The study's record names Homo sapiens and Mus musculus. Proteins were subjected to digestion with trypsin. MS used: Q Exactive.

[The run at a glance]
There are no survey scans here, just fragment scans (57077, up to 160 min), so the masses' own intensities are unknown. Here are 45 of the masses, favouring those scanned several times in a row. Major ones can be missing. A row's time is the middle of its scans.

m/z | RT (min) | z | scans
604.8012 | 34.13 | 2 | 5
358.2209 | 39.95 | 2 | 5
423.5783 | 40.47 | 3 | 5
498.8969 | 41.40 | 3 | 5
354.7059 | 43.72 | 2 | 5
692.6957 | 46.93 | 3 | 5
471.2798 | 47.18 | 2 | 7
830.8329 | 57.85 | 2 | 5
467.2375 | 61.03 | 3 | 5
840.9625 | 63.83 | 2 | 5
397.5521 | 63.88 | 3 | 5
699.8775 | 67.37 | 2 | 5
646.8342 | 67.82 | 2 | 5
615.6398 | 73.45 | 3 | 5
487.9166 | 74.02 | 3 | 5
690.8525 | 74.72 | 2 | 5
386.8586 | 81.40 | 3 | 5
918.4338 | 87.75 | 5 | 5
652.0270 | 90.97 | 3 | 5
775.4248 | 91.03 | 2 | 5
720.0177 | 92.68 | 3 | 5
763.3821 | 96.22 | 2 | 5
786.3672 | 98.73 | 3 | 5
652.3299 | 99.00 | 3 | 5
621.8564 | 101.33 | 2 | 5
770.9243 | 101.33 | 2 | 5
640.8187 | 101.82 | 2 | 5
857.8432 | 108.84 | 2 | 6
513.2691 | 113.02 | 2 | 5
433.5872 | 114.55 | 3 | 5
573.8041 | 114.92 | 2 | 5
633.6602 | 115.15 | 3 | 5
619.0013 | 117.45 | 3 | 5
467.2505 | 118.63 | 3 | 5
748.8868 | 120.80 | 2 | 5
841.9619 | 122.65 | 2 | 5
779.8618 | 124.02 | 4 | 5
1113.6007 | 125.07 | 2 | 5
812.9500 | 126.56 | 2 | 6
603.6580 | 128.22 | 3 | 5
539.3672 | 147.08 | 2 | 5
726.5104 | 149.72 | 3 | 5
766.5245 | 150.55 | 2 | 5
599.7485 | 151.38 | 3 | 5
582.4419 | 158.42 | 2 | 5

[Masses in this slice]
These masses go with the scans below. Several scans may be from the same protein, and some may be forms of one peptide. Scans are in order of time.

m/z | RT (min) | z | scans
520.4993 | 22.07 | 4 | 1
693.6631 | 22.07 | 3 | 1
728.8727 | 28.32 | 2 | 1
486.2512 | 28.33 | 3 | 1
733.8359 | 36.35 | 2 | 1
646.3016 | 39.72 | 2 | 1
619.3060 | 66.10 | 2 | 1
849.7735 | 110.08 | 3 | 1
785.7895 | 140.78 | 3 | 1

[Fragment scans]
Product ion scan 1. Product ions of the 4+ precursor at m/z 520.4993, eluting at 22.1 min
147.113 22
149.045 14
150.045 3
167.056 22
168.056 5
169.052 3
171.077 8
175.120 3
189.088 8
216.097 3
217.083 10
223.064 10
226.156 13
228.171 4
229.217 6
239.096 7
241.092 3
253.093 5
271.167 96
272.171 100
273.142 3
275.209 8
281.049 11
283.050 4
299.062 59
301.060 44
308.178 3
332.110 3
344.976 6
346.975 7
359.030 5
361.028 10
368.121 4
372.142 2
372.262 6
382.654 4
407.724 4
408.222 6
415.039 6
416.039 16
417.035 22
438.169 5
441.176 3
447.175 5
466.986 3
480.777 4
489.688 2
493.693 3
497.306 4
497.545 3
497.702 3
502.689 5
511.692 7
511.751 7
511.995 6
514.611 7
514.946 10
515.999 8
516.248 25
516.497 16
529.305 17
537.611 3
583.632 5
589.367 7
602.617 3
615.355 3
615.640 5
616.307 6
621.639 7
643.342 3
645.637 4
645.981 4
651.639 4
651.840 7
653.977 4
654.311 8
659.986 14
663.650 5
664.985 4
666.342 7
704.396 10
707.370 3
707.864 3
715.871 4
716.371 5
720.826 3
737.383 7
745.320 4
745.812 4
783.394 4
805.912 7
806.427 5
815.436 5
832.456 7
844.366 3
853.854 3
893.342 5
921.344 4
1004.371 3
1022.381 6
Rank 1: TDDHHGTEEPKQDTNVKK, probability 0.99
Protein: Zinc finger protein 281 (ZNF281, Q9Y2X9)
Ions assigned:
ion	m/z
y1	147.11
a2	189.09
b2	217.08
y2	275.21
b3	332.11
internal-DDH	368.12
b7²⁺	382.65
y7-H2O²⁺	407.72
y7-NH3²⁺	408.22
b8-H2O²⁺	438.17
b8²⁺	447.18
y8²⁺	480.78
b13³⁺	497.55
b9-H2O²⁺	502.69
b9²⁺	511.69
parent-H2O⁴⁺	516.00
parent-NH3⁴⁺	516.25
parent-NH3⁴⁺ isotope	516.50
y9²⁺	529.31
y14³⁺	537.61
y5	589.37
y16³⁺	621.64
y17³⁺	659.99
y6	704.40
y13²⁺	737.38
b13²⁺	745.81
y14²⁺	805.91
y7	832.46
b8	893.34
b9-H2O	1004.37
b9	1022.38

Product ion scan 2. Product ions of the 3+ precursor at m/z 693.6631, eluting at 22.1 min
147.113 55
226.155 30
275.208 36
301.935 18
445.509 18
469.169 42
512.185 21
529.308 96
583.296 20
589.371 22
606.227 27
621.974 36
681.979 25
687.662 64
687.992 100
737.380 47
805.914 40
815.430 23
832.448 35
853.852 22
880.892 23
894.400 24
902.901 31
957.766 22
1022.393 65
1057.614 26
The same neutral mass as scan 1, in a different charge state and at about the same time. Recurring here: that scan's b9, y1, y2, y5, y7, y9²⁺, y13²⁺ and y14²⁺.
Rank 1: TDDHHGTEEPKQDTNVKK, probability 0.90
Protein: Zinc finger protein 281 (ZNF281, Q9Y2X9)
Ions assigned:
ion	m/z
y1	147.11
internal-PK	226.16
y2	275.21
b4	469.17
y9²⁺	529.31
y15³⁺	583.30
y5	589.37
b5	606.23
parent-H2O³⁺	687.66
parent-NH3³⁺	687.99
y13²⁺	737.38
y14²⁺	805.91
y7-NH3	815.43
y7	832.45
b16²⁺	902.90
b9	1022.39
y9	1057.61

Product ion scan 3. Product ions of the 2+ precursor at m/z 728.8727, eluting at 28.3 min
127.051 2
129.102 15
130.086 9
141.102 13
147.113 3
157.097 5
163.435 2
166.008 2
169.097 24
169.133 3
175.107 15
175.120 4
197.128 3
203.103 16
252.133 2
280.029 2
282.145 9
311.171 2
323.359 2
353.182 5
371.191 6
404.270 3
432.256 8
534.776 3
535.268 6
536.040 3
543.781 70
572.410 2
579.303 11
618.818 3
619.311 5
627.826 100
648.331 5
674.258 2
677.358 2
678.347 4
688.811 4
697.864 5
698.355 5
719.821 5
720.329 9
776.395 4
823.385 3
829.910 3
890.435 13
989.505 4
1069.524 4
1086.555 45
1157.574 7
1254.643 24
Rank 1: TTPAPVNQTDREK, probability 0.99
Protein: Neuron navigator 1 (NAV1, Q8NEY1)
Ions assigned:
ion	m/z
y1-H2O	129.10
y1-NH3	130.09
internal-PA-CO	141.10
y1	147.11
internal-PA	169.10
internal-PV-CO	169.13
a2	175.11
internal-PV	197.13
b2	203.10
b3-H2O	282.15
internal-PVN	311.17
b4-H2O	353.18
b4	371.19
y3	432.26
y9-H2O²⁺	534.78
y9-NH3²⁺	535.27
y9²⁺	543.78
y10²⁺	579.30
y11-H2O²⁺	618.82
y11-NH3²⁺	619.31
y11²⁺	627.83
y5	648.33
y12²⁺	678.35
y6	776.40
y7	890.44
y8	989.51
y9-NH3	1069.52
y9	1086.56
y11	1254.64

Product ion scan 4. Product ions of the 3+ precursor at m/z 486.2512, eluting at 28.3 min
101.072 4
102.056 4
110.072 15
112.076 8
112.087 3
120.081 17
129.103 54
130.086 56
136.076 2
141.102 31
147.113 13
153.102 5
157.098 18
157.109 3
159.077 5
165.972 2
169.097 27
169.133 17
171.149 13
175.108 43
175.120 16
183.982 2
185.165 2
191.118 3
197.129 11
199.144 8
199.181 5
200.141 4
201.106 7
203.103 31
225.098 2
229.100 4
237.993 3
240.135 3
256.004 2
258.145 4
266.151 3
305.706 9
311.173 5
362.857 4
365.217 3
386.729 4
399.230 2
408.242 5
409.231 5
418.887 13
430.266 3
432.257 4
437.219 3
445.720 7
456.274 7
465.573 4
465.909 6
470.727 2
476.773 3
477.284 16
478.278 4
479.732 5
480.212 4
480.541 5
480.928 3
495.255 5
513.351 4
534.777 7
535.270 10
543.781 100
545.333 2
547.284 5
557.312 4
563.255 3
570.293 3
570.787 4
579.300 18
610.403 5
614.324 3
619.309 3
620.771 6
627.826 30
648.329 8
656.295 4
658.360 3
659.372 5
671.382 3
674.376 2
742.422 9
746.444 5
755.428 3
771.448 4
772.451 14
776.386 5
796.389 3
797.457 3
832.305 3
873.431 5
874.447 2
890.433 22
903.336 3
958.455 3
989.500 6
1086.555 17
The same neutral mass as scan 3, at another charge and at about the same time. Recurring here: scan 3's y5, y6, y7, y8, y9, y9²⁺, y10²⁺ and y11²⁺.
Rank 1: TTPAPVNQTDREK, probability 0.99
Protein: Neuron navigator 1 (NAV1, Q8NEY1)
Ions assigned:
ion	m/z
Imm-Q	101.07
Imm-E	102.06
Imm-R-NH3	112.09
y1-H2O	129.10
y1-NH3	130.09
internal-PA-CO	141.10
y1	147.11
internal-PA	169.10
internal-PV-CO	169.13
a2	175.11
internal-PV	197.13
b2	203.10
y2-H2O	258.15
internal-PAP	266.15
internal-PVN	311.17
internal-PAPV	365.22
y11³⁺	418.89
y3	432.26
y7²⁺	445.72
y8²⁺	495.26
y9-H2O²⁺	534.78
y9-NH3²⁺	535.27
y9²⁺	543.78
y4	547.28
y10-H2O²⁺	570.29
y10-NH3²⁺	570.79
y10²⁺	579.30
y11-NH3²⁺	619.31
y11²⁺	627.83
y5	648.33
y6	776.39
y7	890.43
y8	989.50
y9	1086.56

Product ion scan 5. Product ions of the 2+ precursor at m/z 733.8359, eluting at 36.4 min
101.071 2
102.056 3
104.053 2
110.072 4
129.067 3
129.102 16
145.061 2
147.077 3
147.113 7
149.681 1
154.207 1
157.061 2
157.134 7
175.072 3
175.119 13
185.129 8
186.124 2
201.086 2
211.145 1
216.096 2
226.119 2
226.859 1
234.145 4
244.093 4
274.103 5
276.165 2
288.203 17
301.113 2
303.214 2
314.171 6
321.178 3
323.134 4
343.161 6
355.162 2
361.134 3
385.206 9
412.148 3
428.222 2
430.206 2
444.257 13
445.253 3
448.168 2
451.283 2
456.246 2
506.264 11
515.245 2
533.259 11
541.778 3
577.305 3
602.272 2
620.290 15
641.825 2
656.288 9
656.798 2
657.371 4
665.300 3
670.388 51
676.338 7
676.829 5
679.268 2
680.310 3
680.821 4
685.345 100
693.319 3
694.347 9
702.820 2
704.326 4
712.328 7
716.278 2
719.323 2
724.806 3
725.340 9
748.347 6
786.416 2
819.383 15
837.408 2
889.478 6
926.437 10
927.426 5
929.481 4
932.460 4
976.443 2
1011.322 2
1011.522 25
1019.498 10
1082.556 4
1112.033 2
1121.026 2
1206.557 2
Rank 1: SSSGESLAQSPDSSK, probability 0.99
Protein: Serine-rich coiled-coil domain-containing protein 2 (CCSER2, Q9H7U1)
Ions assigned:
ion	m/z
Imm-Q	101.07
Imm-E	102.06
y1-H2O	129.10
a2	147.08
y1	147.11
b2-H2O	157.06
b2	175.07
y2	234.15
b3-H2O	244.09
b4-H2O	301.11
y3	321.18
b5	448.17
y5-H2O	515.25
y5	533.26
y6-H2O	602.27
y6	620.29
b8	719.32
y7	748.35
y8	819.38
y9	932.46
y10	1019.50

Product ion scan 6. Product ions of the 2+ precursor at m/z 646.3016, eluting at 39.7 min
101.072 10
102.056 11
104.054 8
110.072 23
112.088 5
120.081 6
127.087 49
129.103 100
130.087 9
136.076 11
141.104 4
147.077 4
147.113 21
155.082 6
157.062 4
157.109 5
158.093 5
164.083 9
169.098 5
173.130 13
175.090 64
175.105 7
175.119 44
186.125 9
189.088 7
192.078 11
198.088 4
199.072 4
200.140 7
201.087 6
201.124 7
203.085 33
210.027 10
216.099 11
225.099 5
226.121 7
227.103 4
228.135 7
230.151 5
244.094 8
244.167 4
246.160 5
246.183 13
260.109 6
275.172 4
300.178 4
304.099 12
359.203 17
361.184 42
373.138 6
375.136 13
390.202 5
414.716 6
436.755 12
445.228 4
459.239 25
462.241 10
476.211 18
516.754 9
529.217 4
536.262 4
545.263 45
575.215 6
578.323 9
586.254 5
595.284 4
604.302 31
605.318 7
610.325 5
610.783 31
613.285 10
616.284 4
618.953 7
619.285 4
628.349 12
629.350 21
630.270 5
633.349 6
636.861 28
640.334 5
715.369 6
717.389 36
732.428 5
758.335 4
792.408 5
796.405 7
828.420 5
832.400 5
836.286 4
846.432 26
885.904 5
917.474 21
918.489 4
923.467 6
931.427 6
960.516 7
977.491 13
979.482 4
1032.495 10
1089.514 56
Rank 1: AMGDAEIKDGER, probability 0.99
Protein: Coatomer subunit beta' (COPB2, P35606)
Ions assigned:
ion	m/z
Imm-E	102.06
Imm-M	104.05
Imm-R-NH3	112.09
y1-H2O	157.11
y1-NH3	158.09
a2	175.09
y1	175.12
internal-AE	201.09
b2	203.09
internal-GDA	244.09
b3	260.11
internal-MGD	304.10
y6²⁺	359.20
y3	361.18
internal-GDAE	373.14
b4	375.14
y7-H2O²⁺	414.72
y8²⁺	459.24
y4	476.21
y9²⁺	516.75
y10-H2O²⁺	536.26
y10²⁺	545.26
b6	575.22
y5	604.30
y11²⁺	610.78
y6	717.39
y7-H2O	828.42
y7	846.43
y8	917.47
b9	931.43
y9	1032.50
y10	1089.51

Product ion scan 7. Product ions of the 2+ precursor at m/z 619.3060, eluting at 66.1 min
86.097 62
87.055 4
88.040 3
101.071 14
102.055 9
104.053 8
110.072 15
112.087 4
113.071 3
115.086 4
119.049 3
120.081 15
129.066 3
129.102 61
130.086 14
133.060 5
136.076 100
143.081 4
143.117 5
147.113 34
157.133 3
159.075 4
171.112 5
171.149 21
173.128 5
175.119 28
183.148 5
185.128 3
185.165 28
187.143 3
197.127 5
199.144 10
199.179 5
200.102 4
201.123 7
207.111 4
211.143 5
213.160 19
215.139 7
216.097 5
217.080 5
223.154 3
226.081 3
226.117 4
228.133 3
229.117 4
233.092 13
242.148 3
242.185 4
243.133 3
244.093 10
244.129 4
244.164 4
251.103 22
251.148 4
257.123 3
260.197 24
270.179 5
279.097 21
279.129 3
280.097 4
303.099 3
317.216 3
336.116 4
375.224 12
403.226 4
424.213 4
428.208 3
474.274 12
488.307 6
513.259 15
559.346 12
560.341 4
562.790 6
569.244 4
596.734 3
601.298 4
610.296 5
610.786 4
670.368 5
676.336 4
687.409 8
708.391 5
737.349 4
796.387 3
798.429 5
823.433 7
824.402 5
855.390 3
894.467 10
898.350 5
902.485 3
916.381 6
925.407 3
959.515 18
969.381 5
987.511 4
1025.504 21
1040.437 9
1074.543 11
Rank 1: YDGSQQALDLK, probability 0.99
Protein: Nuclear RNA export factor 1 (NXF1, Q9UBU9)
Ions assigned:
ion	m/z
Imm-L/I	86.10
Imm-D	88.04
Imm-Q	101.07
y1-H2O	129.10
y1-NH3	130.09
Imm-Y	136.08
y1	147.11
y2-H2O	242.19
a2	251.10
y2	260.20
b2	279.10
b3	336.12
y3	375.22
y4	488.31
y5	559.35
parent-H2O²⁺	610.30
y6	687.41
y7-NH3	798.43
y9	959.52
y10	1074.54

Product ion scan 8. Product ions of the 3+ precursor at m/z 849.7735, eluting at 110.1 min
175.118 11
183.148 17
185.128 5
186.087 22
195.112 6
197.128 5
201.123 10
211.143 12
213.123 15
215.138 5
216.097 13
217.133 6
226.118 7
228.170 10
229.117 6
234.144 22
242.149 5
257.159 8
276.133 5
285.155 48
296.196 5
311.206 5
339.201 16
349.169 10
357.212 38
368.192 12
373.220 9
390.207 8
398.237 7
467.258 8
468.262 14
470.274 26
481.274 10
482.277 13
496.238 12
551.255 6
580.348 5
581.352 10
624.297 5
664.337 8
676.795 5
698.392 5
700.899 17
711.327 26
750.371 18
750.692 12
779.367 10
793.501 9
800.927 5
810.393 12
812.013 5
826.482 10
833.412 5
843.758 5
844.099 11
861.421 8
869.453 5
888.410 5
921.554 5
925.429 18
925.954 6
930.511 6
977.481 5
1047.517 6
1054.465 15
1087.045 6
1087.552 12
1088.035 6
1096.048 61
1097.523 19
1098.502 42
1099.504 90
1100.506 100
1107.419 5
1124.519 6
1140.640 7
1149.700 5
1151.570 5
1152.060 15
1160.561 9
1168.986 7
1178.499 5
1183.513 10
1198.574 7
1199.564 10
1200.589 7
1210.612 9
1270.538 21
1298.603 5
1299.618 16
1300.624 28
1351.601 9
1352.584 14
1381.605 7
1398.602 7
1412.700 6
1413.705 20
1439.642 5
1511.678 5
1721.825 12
Rank 1: KVEPPFKPLLQSEEDVSQFDSK, probability 0.99
Protein: Ribosomal protein S6 kinase beta-1 (RPS6KB1, P23443)
Ions assigned:
ion	m/z
b2-NH3	211.14
b2	228.17
y2	234.14
b3-H2O	339.20
y3	349.17
b3	357.21
internal-PFK	373.22
internal-PPFK	470.27
y4	496.24
y5	624.30
b6	698.39
y6	711.33
y7	810.39
b7	826.48
parent-H2O³⁺	843.76
parent-NH3³⁺	844.10
y15²⁺	861.42
b15²⁺	869.45
y8	925.43
y18²⁺	1047.52
y9	1054.47
y19-H2O²⁺	1087.05
y19-H2O²⁺ isotope	1087.55
y19²⁺	1096.05
b10	1149.70
y20-H2O²⁺	1151.57
y20-NH3²⁺	1152.06
y20²⁺	1160.56
y10	1183.51
y11	1270.54
y12	1398.60
y13	1511.68
y15	1721.83

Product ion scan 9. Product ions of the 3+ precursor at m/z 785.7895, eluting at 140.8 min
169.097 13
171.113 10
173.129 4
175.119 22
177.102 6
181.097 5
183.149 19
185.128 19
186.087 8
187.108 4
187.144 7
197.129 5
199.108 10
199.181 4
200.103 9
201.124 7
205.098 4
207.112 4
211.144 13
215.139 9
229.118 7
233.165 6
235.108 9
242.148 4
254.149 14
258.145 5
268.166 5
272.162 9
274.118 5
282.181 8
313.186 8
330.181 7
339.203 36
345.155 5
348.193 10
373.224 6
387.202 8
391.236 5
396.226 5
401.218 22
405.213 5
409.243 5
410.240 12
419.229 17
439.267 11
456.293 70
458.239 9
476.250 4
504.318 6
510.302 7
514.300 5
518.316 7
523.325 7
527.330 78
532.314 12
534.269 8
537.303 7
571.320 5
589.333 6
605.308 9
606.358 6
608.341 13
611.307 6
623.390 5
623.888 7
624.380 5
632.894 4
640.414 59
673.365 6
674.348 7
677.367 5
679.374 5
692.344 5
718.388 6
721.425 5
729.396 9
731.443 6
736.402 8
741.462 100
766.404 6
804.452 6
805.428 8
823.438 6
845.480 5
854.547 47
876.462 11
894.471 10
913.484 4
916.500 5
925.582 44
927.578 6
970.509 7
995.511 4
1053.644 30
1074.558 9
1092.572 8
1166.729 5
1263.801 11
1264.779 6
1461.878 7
Rank 1: ALSFLGFSAPTPIQALTLAPAIR, probability 0.99
Protein: ATP-dependent RNA helicase DDX24 (DDX24, Q9GZR7)
Ions assigned:
ion	m/z
internal-AP	169.10
internal-LG	171.11
internal-LS-CO	173.13
y1	175.12
internal-GF-CO	177.10
internal-PT-H2O	181.10
internal-PI-CO	183.15
b2	185.13
internal-LT-CO	187.14
internal-LT-H2O	197.13
internal-PT	199.11
internal-QA	200.10
internal-LS	201.12
internal-GF	205.10
internal-SF-CO	207.11
internal-PI	211.14
internal-LT	215.14
internal-SF	235.11
internal-IQ	242.15
b3-H2O	254.15
b3	272.16
internal-LAP	282.18
internal-IQA	313.19
internal-LSF-H2O	330.18
internal-PIQ	339.20
internal-LSF	348.19
a4	391.24
b4-H2O	401.22
internal-SFLG	405.21
internal-PTPI	409.24
internal-PIQA	410.24
b4	419.23
y4-NH3	439.27
y4	456.29
a5	504.32
y5-NH3	510.30
b5-H2O	514.30
y10-H2O²⁺	518.32
internal-PIQAL	523.33
y5	527.33
b5	532.31
internal-PTPIQ	537.30
b6-H2O	571.32
b6	589.33
internal-PTPIQA	608.34
y6-NH3	623.39
y6	640.41
b7-H2O	718.39
y14²⁺	731.44
b7	736.40
y7	741.46
b8-H2O	805.43
b8	823.44
y8	854.55
b9-H2O	876.46
b9	894.47
y9	925.58
y10	1053.64
b11-H2O	1074.56
b11	1092.57
y11	1166.73
y14	1461.88

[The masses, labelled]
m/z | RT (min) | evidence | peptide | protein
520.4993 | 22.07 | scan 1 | TDDHHGTEEPKQDTNVKK | ZNF281
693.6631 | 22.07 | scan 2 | TDDHHGTEEPKQDTNVKK | ZNF281
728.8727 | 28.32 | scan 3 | TTPAPVNQTDREK | NAV1
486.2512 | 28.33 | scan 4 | TTPAPVNQTDREK | NAV1
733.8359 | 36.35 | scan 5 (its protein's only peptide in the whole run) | SSSGESLAQSPDSSK | CCSER2 (rests on one peptide)
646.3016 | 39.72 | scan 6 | AMGDAEIKDGER | COPB2
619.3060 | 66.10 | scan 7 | YDGSQQALDLK | NXF1
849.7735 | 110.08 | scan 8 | KVEPPFKPLLQSEEDVSQFDSK | RPS6KB1
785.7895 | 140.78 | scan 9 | ALSFLGFSAPTPIQALTLAPAIR | DDX24